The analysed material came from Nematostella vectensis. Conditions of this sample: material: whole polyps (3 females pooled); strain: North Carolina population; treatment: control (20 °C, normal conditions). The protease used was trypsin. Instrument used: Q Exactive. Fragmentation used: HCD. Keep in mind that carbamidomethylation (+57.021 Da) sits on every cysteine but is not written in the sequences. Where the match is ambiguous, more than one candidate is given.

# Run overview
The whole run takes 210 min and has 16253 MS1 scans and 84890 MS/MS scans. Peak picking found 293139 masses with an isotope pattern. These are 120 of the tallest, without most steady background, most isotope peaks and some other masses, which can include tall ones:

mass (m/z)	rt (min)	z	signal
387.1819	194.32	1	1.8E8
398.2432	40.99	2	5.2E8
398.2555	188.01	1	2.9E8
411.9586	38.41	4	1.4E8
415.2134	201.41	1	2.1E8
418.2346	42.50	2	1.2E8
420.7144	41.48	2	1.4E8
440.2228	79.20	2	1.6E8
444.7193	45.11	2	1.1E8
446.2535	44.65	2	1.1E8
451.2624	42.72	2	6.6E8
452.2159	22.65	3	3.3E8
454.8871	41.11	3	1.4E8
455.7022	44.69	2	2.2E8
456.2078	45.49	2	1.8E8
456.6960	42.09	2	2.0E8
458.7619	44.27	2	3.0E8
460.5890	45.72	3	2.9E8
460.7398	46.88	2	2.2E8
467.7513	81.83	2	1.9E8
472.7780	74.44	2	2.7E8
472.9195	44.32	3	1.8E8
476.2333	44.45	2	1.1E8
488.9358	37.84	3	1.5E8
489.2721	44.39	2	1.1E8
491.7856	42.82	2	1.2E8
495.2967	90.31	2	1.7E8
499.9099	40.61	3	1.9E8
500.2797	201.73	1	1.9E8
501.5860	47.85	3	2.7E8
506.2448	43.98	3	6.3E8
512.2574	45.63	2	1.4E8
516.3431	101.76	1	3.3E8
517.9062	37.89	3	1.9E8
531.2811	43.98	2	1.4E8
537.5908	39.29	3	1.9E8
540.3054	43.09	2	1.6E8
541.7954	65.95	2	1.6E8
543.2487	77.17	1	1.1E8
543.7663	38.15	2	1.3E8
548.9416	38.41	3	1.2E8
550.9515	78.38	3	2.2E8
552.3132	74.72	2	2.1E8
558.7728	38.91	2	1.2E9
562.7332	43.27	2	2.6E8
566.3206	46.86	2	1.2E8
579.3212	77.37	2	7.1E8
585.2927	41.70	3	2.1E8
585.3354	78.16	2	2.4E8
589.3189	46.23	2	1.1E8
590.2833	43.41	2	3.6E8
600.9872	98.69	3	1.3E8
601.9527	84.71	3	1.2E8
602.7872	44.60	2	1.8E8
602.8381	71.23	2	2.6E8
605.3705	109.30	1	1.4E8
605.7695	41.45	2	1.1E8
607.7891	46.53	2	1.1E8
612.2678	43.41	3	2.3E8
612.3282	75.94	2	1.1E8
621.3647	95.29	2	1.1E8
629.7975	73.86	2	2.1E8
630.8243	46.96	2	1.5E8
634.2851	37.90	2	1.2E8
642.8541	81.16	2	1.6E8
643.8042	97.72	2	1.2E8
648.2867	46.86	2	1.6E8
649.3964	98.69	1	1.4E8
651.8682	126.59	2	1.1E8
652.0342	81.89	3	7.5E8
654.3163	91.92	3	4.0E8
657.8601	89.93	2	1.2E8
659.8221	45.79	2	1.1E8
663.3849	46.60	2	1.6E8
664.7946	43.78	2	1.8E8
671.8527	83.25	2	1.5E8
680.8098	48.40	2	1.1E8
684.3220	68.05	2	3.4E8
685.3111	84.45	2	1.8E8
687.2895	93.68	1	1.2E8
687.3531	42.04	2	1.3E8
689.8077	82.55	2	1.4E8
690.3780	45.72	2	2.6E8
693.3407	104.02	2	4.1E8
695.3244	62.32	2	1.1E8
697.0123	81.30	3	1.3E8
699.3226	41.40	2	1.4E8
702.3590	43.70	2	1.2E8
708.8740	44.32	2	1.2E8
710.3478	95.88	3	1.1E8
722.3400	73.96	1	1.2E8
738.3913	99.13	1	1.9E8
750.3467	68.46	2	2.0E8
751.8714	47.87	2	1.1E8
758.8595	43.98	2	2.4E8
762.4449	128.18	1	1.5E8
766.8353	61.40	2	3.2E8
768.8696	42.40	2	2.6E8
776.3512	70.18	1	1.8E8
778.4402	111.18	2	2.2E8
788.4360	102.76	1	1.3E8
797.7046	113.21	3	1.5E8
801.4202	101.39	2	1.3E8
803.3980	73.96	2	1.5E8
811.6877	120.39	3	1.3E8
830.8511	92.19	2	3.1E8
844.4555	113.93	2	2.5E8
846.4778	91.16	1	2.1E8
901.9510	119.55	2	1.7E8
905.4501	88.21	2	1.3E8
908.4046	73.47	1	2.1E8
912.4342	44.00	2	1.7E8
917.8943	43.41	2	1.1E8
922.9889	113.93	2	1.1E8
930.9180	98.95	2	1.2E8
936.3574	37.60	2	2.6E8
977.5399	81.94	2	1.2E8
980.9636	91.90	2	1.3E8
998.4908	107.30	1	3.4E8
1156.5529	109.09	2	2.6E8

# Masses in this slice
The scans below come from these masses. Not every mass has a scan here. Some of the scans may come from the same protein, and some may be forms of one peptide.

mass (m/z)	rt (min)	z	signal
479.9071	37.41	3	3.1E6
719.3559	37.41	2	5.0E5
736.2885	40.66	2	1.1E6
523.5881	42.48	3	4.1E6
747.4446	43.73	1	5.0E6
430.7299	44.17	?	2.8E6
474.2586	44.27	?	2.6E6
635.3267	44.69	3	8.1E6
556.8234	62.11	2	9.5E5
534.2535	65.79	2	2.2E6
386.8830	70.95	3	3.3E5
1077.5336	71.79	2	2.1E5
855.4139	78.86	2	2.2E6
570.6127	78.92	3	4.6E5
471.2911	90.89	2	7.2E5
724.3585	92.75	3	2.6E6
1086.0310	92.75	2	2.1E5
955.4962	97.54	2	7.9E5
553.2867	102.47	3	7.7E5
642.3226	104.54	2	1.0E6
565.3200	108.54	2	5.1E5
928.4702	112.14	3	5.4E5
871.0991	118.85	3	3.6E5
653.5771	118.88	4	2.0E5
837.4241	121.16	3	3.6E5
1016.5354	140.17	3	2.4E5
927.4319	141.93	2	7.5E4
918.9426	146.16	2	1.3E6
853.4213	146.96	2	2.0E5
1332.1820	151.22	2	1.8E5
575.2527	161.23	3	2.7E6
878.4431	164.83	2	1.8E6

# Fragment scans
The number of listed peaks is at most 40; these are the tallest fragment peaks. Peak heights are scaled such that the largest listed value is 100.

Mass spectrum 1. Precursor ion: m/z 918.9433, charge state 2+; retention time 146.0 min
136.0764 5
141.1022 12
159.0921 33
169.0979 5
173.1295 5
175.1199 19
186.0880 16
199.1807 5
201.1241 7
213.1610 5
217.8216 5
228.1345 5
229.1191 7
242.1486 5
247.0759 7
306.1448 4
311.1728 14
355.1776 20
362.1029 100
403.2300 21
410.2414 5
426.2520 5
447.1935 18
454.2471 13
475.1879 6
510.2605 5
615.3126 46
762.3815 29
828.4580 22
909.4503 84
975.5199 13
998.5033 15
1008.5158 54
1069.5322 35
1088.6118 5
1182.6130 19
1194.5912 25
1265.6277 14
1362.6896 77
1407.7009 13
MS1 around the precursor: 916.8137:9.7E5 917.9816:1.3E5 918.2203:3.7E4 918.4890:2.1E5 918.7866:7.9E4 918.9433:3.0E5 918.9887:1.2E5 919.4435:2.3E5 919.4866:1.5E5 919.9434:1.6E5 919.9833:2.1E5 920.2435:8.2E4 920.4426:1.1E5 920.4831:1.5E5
First choice: MDDLPAWVFFPDVER
Match confidence: 99%
Ion assignments: y1 (175.1199), y3 (403.2300), y5 (615.3126), y6 (762.3815), y7 (909.4503), y8 (1008.5158), y9 (1194.5912), y10 (1265.6277), y11 (1362.6896), b2 (247.0759), b3 (362.1029), b4 (475.1879), a4 (447.1935), int(PA-CO) (141.1022), int(PA) (169.0979), int(DL-CO) (201.1241), int(DL) (229.1191), int(PAW) (355.1776), int(PAWV) (454.2471), W immonium (159.0921)

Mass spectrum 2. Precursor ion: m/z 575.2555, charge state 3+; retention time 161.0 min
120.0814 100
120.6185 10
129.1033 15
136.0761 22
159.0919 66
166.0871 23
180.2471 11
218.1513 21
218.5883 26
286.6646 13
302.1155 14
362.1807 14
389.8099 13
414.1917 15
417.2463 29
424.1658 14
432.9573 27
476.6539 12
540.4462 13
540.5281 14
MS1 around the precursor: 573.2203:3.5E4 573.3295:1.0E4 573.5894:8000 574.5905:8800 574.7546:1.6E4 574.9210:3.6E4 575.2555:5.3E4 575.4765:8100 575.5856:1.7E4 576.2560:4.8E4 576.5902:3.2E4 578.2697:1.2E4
First choice: no reliable match

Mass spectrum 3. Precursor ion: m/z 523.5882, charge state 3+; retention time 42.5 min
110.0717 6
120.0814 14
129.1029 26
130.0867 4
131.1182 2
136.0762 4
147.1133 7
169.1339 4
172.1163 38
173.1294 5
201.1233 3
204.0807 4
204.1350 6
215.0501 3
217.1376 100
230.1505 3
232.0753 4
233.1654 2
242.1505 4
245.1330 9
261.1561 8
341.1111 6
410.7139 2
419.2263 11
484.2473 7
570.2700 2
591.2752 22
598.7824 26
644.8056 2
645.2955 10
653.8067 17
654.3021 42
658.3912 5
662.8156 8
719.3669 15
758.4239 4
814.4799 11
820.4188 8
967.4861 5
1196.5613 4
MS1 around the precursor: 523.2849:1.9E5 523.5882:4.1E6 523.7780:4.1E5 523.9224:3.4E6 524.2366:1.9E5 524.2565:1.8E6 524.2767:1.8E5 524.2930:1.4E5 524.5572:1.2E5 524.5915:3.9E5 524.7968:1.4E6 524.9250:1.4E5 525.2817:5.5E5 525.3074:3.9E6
First choice: MIQGGDFTKGDGTGGK
Match confidence: 99%
Ion assignments: y1 (147.1133), y2 (204.1350), y3 (261.1561), y5 (419.2263), y7 (591.2752), y8 (719.3669), y9 (820.4188), y9 2+ (410.7139), y10 (967.4861), y10 2+ (484.2473), y12 2+ (570.2700), y13 (1196.5613), y13 2+ (598.7824), y14 2+ (662.8156), b2 (245.1330), y1-H2O (129.1029), y1-NH3 (130.0867), y14-H2O 2+ (653.8067), y14-NH3 2+ (654.3021), a2 (217.1376), int(TK) (230.1505), int(IQ) (242.1505), F immonium (120.0814)

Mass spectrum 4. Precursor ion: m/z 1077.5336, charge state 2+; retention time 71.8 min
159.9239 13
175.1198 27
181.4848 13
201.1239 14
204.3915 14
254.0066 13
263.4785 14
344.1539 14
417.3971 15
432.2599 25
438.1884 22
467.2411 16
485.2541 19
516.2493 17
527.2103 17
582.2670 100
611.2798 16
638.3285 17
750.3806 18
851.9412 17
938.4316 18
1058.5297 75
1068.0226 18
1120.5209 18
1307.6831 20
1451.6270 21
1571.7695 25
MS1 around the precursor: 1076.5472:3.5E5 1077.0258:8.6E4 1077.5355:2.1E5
First choice: none found

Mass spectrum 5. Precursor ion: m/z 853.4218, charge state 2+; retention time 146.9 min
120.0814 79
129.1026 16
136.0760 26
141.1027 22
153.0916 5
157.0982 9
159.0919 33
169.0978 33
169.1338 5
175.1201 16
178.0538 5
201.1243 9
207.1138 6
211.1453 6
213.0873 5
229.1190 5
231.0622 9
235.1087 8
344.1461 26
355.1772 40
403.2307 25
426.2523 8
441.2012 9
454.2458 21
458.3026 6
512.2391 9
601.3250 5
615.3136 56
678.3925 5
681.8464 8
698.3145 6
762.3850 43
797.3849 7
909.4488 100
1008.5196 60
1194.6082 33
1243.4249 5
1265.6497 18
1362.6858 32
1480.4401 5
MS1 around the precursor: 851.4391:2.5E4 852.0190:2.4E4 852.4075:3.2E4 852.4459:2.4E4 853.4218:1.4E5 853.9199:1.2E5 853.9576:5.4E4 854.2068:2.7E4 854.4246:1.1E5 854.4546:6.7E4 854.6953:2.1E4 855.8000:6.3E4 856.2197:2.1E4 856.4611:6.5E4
Compared with scan 1, the neutral mass is about 131.04 Da lighter. The peaks in common include that scan's y3, y5, y6, y7, y8, y9, y10 and y11. Moved by the same mass: that scan's b3 to 231.0622 (b2 here), b4 to 344.1461 (b3 here).
First choice: DDLPAWVFFPDVER
Match confidence: 99%
Ion assignments: y1 (175.1201), y3 (403.2307), y5 (615.3136), y6 (762.3850), y7 (909.4488), y8 (1008.5196), y9 (1194.6082), y10 (1265.6497), y11 (1362.6858), y11 2+ (681.8464), b2 (231.0622), b3 (344.1461), b4 (441.2012), b5 (512.2391), b6 (698.3145), b7 (797.3849), int(PA-CO) (141.1027), int(PA) (169.0978), int(DL-CO) (201.1243), int(LP) (211.1453), int(PD) (213.0873), int(DL) (229.1190), int(PAW) (355.1772), int(PAWV) (454.2458), F immonium (120.0814), W immonium (159.0919)

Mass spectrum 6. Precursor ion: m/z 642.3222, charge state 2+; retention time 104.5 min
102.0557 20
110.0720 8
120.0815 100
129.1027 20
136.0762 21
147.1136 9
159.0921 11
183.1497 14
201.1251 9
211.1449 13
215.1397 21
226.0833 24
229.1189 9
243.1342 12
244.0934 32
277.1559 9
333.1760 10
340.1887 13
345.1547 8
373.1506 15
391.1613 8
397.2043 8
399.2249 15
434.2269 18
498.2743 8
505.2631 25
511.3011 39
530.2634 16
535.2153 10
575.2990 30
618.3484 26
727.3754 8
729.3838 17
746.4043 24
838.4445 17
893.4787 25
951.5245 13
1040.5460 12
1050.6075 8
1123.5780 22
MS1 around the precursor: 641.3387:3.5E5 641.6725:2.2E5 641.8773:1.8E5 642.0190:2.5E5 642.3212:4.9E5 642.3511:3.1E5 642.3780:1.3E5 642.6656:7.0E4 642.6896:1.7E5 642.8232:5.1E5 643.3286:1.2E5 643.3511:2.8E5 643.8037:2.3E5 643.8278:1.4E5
First choice: ENFFQLATGEK
Match confidence: 99%
Ion assignments: y1 (147.1136), y3 (333.1760), y4 (434.2269), y5 (505.2631), y6 (618.3484), y7 (746.4043), y8 (893.4787), y9 (1040.5460), b2 (244.0934), b3 (391.1613), y1-H2O (129.1027), y7-NH3 (729.3838), b2-H2O (226.0833), b3-H2O (373.1506), a1 (102.0557), F immonium (120.0815)

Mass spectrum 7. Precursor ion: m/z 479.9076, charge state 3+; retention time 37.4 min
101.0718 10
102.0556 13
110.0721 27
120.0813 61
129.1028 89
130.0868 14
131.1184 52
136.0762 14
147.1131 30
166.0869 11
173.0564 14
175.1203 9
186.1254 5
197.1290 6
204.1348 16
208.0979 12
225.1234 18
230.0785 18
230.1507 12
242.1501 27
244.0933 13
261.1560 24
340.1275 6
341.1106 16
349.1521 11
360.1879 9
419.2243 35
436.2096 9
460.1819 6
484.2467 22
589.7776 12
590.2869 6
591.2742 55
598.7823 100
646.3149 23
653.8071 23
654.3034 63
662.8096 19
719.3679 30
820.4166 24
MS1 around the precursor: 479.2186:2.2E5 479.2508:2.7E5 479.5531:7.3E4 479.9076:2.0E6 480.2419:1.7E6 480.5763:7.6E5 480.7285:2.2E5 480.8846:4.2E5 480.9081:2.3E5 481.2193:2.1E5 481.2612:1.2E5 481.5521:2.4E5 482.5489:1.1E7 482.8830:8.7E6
Against scan 3, the neutral mass is about 131.04 Da lighter. The peaks in common include scan 3's y3, y5, y7, y8, y9, y10 2+, y13 2+ and y14 2+.
First choice: IQGGDFTKGDGTGGK
Match confidence: 99%
Ion assignments: y1 (147.1131), y2 (204.1348), y3 (261.1560), y5 (419.2243), y7 (591.2742), y8 (719.3679), y8 2+ (360.1879), y9 (820.4166), y10 2+ (484.2467), y13 2+ (598.7823), y14 2+ (662.8096), b2 (242.1501), y1-H2O (129.1028), y1-NH3 (130.0868), y2-H2O (186.1254), y13-H2O 2+ (589.7776), y14-H2O 2+ (653.8071), y14-NH3 2+ (654.3034), b2-NH3 (225.1234), int(GD) (173.0564), int(GGD) (230.0785), int(TK) (230.1507), Q immonium (101.0718), F immonium (120.0813)

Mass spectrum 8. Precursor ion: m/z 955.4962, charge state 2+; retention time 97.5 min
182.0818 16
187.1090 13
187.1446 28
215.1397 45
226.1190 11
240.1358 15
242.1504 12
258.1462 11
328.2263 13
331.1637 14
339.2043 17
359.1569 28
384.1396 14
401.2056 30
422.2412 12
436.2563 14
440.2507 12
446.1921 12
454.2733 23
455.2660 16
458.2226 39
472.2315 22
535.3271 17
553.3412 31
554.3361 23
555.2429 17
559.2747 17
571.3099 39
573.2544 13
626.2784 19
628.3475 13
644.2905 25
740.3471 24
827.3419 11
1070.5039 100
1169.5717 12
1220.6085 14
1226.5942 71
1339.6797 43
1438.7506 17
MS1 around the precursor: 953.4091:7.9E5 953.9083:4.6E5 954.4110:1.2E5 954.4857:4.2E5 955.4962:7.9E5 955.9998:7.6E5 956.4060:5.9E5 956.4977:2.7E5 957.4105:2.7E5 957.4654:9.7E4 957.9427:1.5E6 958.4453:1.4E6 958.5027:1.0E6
First choice: ITDAAVIGVPDDEAGELPK
Match confidence: 90%
Ion assignments: y10 (1070.5039), y11 (1169.5717), y12 (1226.5942), y13 (1339.6797), y14 (1438.7506), b2 (215.1397), b4 (401.2056), b6 (571.3099), a2 (187.1446), int(AAV) (242.1504), int(TDAA) (359.1569)

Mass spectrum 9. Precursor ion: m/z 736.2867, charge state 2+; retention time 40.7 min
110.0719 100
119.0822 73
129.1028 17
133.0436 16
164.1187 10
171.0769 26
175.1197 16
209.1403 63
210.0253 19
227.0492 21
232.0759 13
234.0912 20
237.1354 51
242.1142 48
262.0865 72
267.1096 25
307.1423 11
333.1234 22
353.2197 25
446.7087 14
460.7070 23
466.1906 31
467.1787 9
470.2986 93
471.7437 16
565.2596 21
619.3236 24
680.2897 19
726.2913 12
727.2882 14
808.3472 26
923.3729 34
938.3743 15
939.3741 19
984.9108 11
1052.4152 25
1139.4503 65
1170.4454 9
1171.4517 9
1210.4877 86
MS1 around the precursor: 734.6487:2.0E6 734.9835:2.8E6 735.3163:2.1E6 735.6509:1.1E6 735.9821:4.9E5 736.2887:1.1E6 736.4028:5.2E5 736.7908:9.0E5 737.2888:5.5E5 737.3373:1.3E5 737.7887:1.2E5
First choice: TCASEDQDVCMR
Match confidence: 99%
Ion assignments: y1 (175.1197), y3 (466.1906), y4 (565.2596), y5 (680.2897), y6 (808.3472), y7 (923.3729), y8 (1052.4152), y9 (1139.4503), y10 (1210.4877), b2 (262.0865), b3 (333.1234), a2 (234.0912), parent-H2O 2+ (727.2882), C(cam) immonium (133.0436)

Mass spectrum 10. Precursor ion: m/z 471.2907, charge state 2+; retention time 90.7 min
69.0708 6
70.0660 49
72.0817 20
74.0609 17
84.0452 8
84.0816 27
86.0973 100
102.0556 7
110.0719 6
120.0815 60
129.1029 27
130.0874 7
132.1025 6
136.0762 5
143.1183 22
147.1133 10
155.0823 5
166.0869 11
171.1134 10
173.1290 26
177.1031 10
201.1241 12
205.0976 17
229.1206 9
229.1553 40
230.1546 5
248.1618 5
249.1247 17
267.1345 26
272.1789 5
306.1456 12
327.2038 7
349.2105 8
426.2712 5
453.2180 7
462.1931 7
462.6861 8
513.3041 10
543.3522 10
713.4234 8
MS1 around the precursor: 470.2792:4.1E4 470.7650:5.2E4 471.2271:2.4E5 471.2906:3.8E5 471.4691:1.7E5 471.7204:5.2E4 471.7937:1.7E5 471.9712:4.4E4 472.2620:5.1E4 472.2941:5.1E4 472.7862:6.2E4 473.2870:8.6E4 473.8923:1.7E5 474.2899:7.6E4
First choice: not identified

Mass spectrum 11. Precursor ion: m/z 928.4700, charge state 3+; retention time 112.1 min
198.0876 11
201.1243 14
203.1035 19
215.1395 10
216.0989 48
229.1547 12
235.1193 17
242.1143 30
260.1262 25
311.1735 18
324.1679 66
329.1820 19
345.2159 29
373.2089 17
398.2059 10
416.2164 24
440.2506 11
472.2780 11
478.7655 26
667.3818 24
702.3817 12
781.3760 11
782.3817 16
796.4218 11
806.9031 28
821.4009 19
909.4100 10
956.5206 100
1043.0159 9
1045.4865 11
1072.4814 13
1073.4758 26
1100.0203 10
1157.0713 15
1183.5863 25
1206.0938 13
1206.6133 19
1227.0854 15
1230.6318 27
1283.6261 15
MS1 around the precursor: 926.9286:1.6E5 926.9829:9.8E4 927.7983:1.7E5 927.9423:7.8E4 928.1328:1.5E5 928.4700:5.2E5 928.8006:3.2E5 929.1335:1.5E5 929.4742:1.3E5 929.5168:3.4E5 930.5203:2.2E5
First choice: NTLSPSFDEKFEWMIPEAQLKDR via the M+2 peak
Match confidence: 60%
Ion assignments: y8 (956.5206), y8 2+ (478.7655), y19 2+ (1183.5863), y20 2+ (1227.0854), y21 2+ (1283.6261), b2 (216.0989), b3 (329.1820), b4 (416.2164), b2-H2O (198.0876), b3-H2O (311.1735), b4-H2O (398.2059), int(PEAQLK) (667.3818)

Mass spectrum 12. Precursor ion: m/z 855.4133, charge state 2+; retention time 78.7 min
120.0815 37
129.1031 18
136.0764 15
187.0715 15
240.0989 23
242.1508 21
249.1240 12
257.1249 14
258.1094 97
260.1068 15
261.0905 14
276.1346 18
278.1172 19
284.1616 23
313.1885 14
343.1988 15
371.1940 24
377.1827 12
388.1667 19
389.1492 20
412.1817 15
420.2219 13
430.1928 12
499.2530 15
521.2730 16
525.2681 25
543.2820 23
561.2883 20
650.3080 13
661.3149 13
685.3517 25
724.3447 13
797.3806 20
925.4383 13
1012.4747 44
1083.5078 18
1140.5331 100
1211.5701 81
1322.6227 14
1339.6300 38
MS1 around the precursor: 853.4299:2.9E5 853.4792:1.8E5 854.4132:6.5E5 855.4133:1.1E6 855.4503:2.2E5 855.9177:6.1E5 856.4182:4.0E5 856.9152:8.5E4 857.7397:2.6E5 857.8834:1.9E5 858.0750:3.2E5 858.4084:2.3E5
First choice: ADALQAGASQFETSASR
Match confidence: 99%
Ion assignments: y4 (420.2219), y5 (521.2730), y6 (650.3080), y7 (797.3806), y8 (925.4383), y9 (1012.4747), y10 (1083.5078), y11 (1140.5331), y12 (1211.5701), y13 (1339.6300), b2 (187.0715), b3 (258.1094), b4 (371.1940), b5 (499.2530), y13-H2O 2+ (661.3149), b3-H2O (240.0989), a4 (343.1988), int(LQ) (242.1508), int(QAG) (257.1249), int(QF) (276.1346), int(ALQ) (313.1885), F immonium (120.0815)

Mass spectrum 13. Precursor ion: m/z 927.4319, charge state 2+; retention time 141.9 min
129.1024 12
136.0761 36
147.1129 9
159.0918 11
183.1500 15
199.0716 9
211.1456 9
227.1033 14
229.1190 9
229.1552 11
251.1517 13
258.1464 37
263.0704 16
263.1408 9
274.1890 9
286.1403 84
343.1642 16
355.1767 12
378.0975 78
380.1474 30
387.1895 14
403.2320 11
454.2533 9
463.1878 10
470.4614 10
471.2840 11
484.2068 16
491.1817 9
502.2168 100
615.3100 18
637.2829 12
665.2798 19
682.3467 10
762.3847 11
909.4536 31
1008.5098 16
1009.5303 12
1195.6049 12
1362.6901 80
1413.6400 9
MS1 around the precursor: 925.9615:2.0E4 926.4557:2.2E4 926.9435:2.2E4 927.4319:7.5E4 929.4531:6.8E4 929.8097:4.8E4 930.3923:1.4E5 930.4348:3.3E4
First choice: M(ox)DDLPAWVFFPDVER via the M+1 peak
Match confidence: 90%
Ion assignments: y3 (403.2320), y5 (615.3100), y6 (762.3847), y7 (909.4536), y8 (1008.5098), y11 (1362.6901), b2 (263.0704), b3 (378.0975), b4 (491.1817), b2-CH4SO (199.0716), a4 (463.1878), int(PAW) (355.1767), W immonium (159.0918)

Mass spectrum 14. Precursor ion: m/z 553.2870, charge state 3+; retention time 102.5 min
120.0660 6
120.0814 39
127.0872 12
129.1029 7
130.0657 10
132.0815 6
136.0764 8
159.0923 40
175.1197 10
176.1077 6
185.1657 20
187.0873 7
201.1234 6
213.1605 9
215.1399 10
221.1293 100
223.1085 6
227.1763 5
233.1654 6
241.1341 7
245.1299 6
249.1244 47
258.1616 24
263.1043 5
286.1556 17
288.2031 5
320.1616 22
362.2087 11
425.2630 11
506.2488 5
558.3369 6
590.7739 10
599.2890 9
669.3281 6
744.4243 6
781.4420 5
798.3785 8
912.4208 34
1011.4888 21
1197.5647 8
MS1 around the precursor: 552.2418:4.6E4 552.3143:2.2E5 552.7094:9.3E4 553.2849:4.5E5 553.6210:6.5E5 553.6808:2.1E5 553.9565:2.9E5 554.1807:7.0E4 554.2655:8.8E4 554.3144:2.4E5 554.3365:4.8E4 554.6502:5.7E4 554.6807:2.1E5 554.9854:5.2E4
First choice: SFLIWVNEEDHLR
Match confidence: 98%
Ion assignments: y1 (175.1197), y2 (288.2031), y3 (425.2630), y5 (669.3281), y6 (798.3785), y7 (912.4208), y8 (1011.4888), y8 2+ (506.2488), y9 (1197.5647), y9 2+ (599.2890), y9-NH3 2+ (590.7739), F immonium (120.0814), W immonium (159.0923)

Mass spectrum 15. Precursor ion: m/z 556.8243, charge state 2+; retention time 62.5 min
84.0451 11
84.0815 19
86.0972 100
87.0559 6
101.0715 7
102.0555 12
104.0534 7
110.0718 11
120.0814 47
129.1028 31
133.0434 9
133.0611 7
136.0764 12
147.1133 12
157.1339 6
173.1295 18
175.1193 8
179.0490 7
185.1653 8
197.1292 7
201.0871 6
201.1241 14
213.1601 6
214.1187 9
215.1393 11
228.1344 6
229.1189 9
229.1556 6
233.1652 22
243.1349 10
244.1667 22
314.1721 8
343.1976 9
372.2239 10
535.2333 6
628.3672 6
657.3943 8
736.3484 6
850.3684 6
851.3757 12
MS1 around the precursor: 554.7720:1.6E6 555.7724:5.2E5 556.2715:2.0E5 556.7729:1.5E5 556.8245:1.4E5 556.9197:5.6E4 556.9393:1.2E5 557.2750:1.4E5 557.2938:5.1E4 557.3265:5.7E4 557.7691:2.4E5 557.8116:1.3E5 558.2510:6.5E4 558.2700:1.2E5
First choice: GGVEIVQSVPK
Match confidence: 90%
Ion assignments: y1 (147.1133), y2 (244.1667), y6 (657.3943), b3 (214.1187), y1-H2O (129.1028), a2 (87.0559), E-H2O immonium (84.0451), K-NH3 immonium (84.0815), L/I immonium (86.0972), Q immonium (101.0715), E immonium (102.0555)

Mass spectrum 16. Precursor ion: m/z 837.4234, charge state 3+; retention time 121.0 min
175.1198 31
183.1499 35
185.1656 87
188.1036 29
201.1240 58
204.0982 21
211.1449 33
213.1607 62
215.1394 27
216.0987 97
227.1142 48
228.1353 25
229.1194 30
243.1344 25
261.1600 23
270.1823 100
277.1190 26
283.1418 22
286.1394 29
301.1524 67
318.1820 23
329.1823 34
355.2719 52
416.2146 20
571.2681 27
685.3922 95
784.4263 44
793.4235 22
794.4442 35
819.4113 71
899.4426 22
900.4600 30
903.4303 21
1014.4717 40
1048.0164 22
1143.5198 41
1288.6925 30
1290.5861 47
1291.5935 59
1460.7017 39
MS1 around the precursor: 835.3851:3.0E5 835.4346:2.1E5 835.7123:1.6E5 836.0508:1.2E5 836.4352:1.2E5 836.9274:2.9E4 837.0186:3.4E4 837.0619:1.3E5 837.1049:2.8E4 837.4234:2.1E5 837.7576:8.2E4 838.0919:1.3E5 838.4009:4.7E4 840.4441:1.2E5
First choice: NTLSPSFDEKFEWMIPEAQLK
Match confidence: 60%
Ion assignments: y6 (685.3922), y17 2+ (1048.0164), b2 (216.0987), b3 (329.1823), b4 (416.2146), a2 (188.1036)

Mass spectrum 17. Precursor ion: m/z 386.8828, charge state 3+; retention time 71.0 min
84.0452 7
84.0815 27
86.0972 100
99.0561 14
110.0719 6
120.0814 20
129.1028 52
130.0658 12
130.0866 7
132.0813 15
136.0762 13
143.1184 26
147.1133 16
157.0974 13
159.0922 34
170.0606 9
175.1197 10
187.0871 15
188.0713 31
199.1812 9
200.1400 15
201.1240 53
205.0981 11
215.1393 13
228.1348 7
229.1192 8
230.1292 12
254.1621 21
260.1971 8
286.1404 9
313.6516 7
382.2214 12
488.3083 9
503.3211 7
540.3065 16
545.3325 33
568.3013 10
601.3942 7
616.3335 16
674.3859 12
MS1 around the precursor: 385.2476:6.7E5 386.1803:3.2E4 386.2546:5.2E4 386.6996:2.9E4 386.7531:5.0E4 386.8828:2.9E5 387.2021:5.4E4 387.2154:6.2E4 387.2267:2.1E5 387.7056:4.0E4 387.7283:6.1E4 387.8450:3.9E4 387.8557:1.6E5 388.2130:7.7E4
First choice: AWNLEELRK
Match confidence: 90%
Ion assignments: y1 (147.1133), y4 (545.3325), y5 (674.3859), y1-H2O (129.1028), y1-NH3 (130.0866), y3-NH3 2+ (200.1400), a2 (230.1292), E-H2O immonium (84.0452), K-NH3 immonium (84.0815), L/I immonium (86.0972), W immonium (159.0922)

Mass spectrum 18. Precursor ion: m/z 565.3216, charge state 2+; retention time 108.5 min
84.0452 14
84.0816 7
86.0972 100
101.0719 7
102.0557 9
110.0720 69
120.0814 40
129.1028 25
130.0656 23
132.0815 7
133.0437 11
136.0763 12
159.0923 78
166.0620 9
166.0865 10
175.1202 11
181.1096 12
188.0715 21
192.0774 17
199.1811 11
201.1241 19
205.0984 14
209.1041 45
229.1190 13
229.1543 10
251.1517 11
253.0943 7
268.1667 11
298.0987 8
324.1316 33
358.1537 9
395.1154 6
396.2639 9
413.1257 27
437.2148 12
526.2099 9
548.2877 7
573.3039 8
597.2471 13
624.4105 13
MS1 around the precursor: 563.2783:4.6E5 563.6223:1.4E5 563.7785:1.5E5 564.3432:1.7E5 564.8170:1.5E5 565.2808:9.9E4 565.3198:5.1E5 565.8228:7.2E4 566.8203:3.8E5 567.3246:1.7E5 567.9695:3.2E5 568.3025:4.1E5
First choice: LDLSKPISAW
Match confidence: 50%
Ion assignments: y1 (205.0984), y5 (573.3039), b2 (229.1190), a2 (201.1241), K-NH3 immonium (84.0816), L/I immonium (86.0972), W immonium (159.0923)

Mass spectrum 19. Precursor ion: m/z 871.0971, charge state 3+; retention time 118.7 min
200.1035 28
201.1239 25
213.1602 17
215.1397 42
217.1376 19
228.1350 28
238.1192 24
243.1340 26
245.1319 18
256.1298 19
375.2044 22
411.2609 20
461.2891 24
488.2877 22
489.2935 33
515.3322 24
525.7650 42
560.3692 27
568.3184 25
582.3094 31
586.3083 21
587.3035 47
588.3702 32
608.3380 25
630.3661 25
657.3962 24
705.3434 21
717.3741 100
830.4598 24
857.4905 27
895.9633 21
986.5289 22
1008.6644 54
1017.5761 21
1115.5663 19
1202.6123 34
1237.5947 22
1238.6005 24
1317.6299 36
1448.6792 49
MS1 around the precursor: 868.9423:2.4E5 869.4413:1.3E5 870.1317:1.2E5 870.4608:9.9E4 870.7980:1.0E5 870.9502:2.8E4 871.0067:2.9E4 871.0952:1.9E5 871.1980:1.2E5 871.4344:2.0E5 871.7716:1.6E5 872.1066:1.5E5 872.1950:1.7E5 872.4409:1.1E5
First choice: HLDKGELQEIMDSEENLDNILR
Match confidence: 90%
Ion assignments: y4 (515.3322), y5 (630.3661), y7 (857.4905), y8 (986.5289), y9 (1115.5663), y10 (1202.6123), y11 (1317.6299), y12 (1448.6792), y21 2+ (1237.5947), b9 2+ (525.7650), b10 2+ (582.3094), b12 2+ (705.3434)

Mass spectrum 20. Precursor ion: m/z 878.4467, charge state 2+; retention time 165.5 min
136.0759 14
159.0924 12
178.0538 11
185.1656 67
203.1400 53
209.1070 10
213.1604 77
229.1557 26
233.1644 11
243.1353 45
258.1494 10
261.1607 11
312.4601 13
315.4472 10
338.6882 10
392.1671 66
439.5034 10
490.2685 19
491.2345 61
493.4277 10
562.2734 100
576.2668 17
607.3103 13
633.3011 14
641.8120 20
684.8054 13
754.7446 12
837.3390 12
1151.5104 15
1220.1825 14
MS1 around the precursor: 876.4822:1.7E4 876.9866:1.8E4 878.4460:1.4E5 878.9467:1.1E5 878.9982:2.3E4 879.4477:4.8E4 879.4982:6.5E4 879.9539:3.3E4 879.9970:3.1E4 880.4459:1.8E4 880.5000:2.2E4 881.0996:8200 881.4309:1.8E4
First choice: unidentified

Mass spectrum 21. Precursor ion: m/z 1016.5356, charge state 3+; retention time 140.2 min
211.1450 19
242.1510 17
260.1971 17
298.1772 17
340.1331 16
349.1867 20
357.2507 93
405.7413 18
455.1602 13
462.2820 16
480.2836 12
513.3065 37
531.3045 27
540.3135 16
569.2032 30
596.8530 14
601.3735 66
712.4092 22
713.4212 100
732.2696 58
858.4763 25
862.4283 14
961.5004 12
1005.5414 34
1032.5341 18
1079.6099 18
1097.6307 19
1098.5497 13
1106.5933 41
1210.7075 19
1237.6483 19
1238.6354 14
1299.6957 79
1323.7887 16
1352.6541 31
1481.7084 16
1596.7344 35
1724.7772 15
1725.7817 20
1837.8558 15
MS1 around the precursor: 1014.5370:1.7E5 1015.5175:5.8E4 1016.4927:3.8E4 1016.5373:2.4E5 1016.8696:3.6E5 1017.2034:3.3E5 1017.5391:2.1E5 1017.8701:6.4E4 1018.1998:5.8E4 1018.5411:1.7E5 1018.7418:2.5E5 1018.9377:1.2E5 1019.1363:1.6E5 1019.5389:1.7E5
First choice: SIGKLDVPLSSILQDEDMTFEQPFPLK
Match confidence: 99%
Ion assignments: y2 (260.1971), y3 (357.2507), y5 (601.3735), y7 (858.4763), y8 (1005.5414), y9 (1106.5933), y10 (1237.6483), y11 (1352.6541), y12 (1481.7084), y13 (1596.7344), y14 (1724.7772), y15 (1837.8558), b7 (713.4212), b8 2+ (405.7413), b9 2+ (462.2820), b11 (1097.6307), b12 (1210.7075), b13 (1323.7887), y6-NH3 (712.4092), b11-H2O (1079.6099), b11-H2O 2+ (540.3135), b12-H2O 2+ (596.8530), int(PL) (211.1450), int(LQ) (242.1510), int(PLS) (298.1772), y14 iso1 (1725.7817)

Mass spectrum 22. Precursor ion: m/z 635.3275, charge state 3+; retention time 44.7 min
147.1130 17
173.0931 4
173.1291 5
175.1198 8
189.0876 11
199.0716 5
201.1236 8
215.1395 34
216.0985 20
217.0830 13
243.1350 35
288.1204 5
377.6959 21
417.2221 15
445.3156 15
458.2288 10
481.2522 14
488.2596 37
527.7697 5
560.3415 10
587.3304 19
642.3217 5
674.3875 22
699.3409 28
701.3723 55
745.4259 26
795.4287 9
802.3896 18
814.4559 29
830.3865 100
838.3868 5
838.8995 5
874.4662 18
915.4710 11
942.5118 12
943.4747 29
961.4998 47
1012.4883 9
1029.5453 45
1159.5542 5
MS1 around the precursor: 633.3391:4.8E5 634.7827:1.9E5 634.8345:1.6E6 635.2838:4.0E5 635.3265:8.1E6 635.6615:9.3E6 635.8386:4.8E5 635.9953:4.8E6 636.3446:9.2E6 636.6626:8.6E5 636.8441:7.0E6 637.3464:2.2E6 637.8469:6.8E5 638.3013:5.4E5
First choice: unidentified

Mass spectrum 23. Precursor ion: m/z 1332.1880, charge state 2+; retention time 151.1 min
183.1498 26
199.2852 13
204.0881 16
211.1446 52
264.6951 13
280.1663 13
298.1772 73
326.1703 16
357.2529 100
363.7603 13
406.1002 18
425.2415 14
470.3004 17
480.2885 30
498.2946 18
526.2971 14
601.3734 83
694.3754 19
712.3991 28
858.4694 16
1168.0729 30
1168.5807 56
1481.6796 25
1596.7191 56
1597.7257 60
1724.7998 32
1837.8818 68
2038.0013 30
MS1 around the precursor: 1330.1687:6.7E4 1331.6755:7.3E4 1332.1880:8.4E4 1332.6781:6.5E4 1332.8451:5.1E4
First choice: LDVPLSSILQDEDMTFEQPFPLK via the M+1 peak
Match confidence: 99%
Ion assignments: y3 (357.2529), y5 (601.3734), y7 (858.4694), y12 (1481.6796), y13 (1596.7191), y14 (1724.7998), y15 (1837.8818), y17 (2038.0013), y20 2+ (1168.0729), b4 (425.2415), b7 (712.3991), b7-H2O (694.3754), int(PL-CO) (183.1498), int(PL) (211.1446), int(PLS-H2O) (280.1663), int(PLS) (298.1772), int(PLSSI) (498.2946), y20 2+ iso1 (1168.5807), y13 iso1 (1597.7257)

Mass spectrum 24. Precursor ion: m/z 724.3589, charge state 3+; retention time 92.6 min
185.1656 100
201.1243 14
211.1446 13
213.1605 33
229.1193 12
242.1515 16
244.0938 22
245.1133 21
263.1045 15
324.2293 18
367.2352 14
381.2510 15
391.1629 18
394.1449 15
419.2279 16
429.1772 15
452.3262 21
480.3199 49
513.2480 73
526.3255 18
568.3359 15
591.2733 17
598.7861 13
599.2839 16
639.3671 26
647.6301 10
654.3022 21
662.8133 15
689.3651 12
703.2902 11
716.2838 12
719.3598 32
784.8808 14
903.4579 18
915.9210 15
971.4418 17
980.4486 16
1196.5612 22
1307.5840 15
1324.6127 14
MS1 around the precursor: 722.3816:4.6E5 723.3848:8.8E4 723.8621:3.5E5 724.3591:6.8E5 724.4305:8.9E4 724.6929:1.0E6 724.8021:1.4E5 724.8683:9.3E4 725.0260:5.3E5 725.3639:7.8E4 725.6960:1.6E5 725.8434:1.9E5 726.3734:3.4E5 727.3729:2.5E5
Against scan 3, this peptide measures about 602.31 Da heavier. The peaks in common include that scan's y5, y7, y8, y13, y13 2+ and y14 2+.
First choice: VIQDFMIQGGDFTKGDGTGGK
Match confidence: 90%
Ion assignments: y5 (419.2279), y7 (591.2733), y8 (719.3598), y13 (1196.5612), y13 2+ (598.7861), y14 (1324.6127), y14 2+ (662.8133), y16 2+ (784.8808), y18 2+ (915.9210), b2 (213.1605), y14-NH3 (1307.5840), y14-NH3 2+ (654.3022), y19-NH3 2+ (971.4418), a2 (185.1656), int(IQ) (242.1515), int(QD) (244.0938), int(DF) (263.1045), int(QDF) (391.1629), int(DFM) (394.1449), y13 2+ iso1 (599.2839)

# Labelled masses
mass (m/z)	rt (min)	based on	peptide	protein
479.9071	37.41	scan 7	IQGGDFTKGDGTGGK	Peptidyl-prolyl cis-trans isomerase (A7SNV5)
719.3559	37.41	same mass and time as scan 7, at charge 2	IQGGDFTKGDGTGGK	Peptidyl-prolyl cis-trans isomerase (A7SNV5)
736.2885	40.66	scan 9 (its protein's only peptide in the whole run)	TCASEDQDVCMR	Uncharacterized protein (A7STM0) (rests on one peptide)
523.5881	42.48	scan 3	MIQGGDFTKGDGTGGK	Peptidyl-prolyl cis-trans isomerase (A7SNV5)
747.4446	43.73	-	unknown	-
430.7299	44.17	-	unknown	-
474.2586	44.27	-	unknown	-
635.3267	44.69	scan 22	unknown	-
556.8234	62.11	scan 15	GGVEIVQSVPK	Luciferin 4-monooxygenase (A7RP51)
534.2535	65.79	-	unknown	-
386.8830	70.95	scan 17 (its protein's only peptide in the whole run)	AWNLEELRK	Uncharacterized protein (A7RTN2) (rests on one peptide)
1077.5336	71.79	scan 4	unknown	-
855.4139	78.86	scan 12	ADALQAGASQFETSASR	V-SNARE coiled-coil homology domain-containing protein (A7S1M0)
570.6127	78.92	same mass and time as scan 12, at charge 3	ADALQAGASQFETSASR	V-SNARE coiled-coil homology domain-containing protein (A7S1M0)
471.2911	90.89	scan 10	unknown	-
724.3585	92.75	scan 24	VIQDFMIQGGDFTKGDGTGGK	Peptidyl-prolyl cis-trans isomerase (A7SNV5)
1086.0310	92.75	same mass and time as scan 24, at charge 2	VIQDFMIQGGDFTKGDGTGGK	Peptidyl-prolyl cis-trans isomerase (A7SNV5)
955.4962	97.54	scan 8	ITDAAVIGVPDDEAGELPK	Luciferin 4-monooxygenase (A7RP51)
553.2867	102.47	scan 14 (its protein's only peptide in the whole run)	SFLIWVNEEDHLR	Creatine kinase (A7S6L6) (rests on one peptide)
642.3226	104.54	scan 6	ENFFQLATGEK	Peptidyl-prolyl cis-trans isomerase (A7SNV5)
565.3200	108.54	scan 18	LDLSKPISAW (uncertain)	Uncharacterized protein (A7STM9), if the peptide is right
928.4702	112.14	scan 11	NTLSPSFDEKFEWMIPEAQLKDR via the M+2 peak (uncertain)	Uncharacterized protein (A7STM9), if the peptide is right
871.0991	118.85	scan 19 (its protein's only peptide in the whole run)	HLDKGELQEIMDSEENLDNILR	VPS37 C-terminal domain-containing protein (A7SWG3) (rests on one peptide)
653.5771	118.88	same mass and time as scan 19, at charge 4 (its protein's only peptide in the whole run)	HLDKGELQEIMDSEENLDNILR	VPS37 C-terminal domain-containing protein (A7SWG3) (rests on one peptide)
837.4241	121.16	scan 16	NTLSPSFDEKFEWMIPEAQLK (uncertain)	Uncharacterized protein (A7STM9), if the peptide is right
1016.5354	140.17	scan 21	SIGKLDVPLSSILQDEDMTFEQPFPLK	Uncharacterized protein (A7STM9)
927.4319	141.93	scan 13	M(ox)DDLPAWVFFPDVER via the M+1 peak	Uncharacterized protein (A7STM9)
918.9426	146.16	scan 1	MDDLPAWVFFPDVER	Uncharacterized protein (A7STM9)
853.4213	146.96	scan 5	DDLPAWVFFPDVER	Uncharacterized protein (A7STM9)
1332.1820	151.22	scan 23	LDVPLSSILQDEDMTFEQPFPLK via the M+1 peak	Uncharacterized protein (A7STM9)
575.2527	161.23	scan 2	unknown	-
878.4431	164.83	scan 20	unknown	-

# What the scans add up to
- Scans 1, 5, 13, 21 and 23: 4 peptides of Uncharacterized protein (NEMVEDRAFT_v1g247335, A7STM9). These scans cover residues 113-127 and 537-563 of its 762 residues. Scans 11, 16 and 18 may belong here too.
- Scans 3, 6, 7 and 24: 4 peptides of Peptidyl-prolyl cis-trans isomerase (NEMVEDRAFT_v1g191841, A7SNV5). These scans cover residues 57-67 and 79-99 of its 203 residues.
- Scans 8 and 15: 2 peptides of Luciferin 4-monooxygenase (NEMVEDRAFT_v1g234286, A7RP51). These scans cover residues 451-469 and 499-509 of its 534 residues.